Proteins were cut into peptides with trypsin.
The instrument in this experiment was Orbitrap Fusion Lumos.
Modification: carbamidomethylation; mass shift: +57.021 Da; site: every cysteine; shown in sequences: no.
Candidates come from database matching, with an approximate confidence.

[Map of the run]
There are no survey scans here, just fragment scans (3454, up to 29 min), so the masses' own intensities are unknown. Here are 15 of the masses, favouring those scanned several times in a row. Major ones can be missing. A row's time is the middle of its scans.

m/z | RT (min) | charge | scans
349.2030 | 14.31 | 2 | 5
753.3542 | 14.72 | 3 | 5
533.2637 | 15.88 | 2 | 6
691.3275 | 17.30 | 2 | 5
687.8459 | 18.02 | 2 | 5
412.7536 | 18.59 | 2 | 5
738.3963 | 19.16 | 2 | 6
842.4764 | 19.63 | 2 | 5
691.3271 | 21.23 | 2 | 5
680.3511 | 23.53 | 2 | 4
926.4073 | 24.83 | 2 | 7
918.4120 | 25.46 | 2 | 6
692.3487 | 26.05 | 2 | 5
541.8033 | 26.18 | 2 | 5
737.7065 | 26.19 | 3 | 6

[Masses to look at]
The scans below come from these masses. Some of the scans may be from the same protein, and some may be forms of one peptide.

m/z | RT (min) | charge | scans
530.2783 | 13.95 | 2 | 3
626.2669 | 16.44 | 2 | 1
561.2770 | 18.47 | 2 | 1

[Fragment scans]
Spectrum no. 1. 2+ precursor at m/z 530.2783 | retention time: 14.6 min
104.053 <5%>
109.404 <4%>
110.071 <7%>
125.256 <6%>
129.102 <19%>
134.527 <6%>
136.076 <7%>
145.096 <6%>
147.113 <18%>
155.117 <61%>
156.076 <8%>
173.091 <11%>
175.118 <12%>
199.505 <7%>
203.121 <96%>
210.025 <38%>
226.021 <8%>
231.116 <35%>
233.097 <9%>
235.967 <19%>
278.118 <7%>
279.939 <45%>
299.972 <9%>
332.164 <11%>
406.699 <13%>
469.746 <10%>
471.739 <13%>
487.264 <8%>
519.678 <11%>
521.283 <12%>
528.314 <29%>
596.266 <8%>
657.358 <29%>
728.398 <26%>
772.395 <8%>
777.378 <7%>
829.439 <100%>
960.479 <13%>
Ion assignments:
imm(M)	104.05
y1-H2O	129.10
internal TA-CO	145.10
y1	147.11
internal TA	173.09
a2	203.12
b2	231.12
internal MT	233.10
b3	332.16
y9-H2O++	471.74
y5	528.31
y6	657.36
y7	728.40
y8	829.44
y9	960.48
Best candidate: VMTAEGPQVK (almost certain)

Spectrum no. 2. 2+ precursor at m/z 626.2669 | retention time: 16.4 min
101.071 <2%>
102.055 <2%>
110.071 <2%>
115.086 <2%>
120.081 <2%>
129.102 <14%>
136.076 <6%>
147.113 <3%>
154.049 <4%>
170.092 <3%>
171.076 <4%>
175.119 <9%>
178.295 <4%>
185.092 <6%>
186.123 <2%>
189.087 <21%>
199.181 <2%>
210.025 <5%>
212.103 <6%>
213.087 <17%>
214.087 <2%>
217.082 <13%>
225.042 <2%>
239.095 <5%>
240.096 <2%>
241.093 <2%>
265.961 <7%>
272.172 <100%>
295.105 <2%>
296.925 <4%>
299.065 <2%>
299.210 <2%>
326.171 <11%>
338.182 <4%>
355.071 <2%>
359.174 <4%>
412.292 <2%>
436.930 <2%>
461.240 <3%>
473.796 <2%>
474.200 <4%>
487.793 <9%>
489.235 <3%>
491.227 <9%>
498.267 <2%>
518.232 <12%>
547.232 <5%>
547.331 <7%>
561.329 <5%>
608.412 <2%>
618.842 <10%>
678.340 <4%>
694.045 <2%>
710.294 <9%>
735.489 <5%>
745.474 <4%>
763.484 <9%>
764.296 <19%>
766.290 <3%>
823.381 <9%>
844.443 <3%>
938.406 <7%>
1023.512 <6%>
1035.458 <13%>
Ion assignments:
imm(E)	102.06
imm(Y)	136.08
y1	175.12
internal PD-CO	185.09
a2	189.09
internal PD	213.09
b2	217.08
y2	272.17
internal PDL	326.17
internal PDLY	489.24
y8++	518.23
y4	547.23
y5	710.29
internal PDLYCD	764.30
y6	823.38
y7	938.41
y8	1035.46
Best candidate: SEPDLYCDPR (almost certain)

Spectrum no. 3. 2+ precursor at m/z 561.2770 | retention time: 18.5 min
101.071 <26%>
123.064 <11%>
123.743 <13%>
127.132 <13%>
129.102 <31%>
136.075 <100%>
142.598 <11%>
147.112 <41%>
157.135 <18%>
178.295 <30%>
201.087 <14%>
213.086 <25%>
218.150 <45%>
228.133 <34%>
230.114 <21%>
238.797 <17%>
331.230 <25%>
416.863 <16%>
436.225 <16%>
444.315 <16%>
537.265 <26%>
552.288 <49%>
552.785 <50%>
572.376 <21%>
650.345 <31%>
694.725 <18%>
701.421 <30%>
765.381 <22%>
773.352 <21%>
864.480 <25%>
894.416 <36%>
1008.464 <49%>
Ion assignments:
y1-H2O	129.10
y1	147.11
b2	228.13
y5	537.27
y6	650.35
y7	765.38
y8	894.42
y9	1008.46
Best candidate: INEDLGGFEK (almost certain)
Likely co-fragmented peptide: QEYEQLIAK (2+, m/z 561.30): y2 218.15, y4 444.32, y5 572.38, y6 701.42, y7 864.48

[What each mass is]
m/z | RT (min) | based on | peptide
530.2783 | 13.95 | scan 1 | VMTAEGPQVK
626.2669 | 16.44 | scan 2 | SEPDLYCDPR
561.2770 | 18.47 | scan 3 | INEDLGGFEK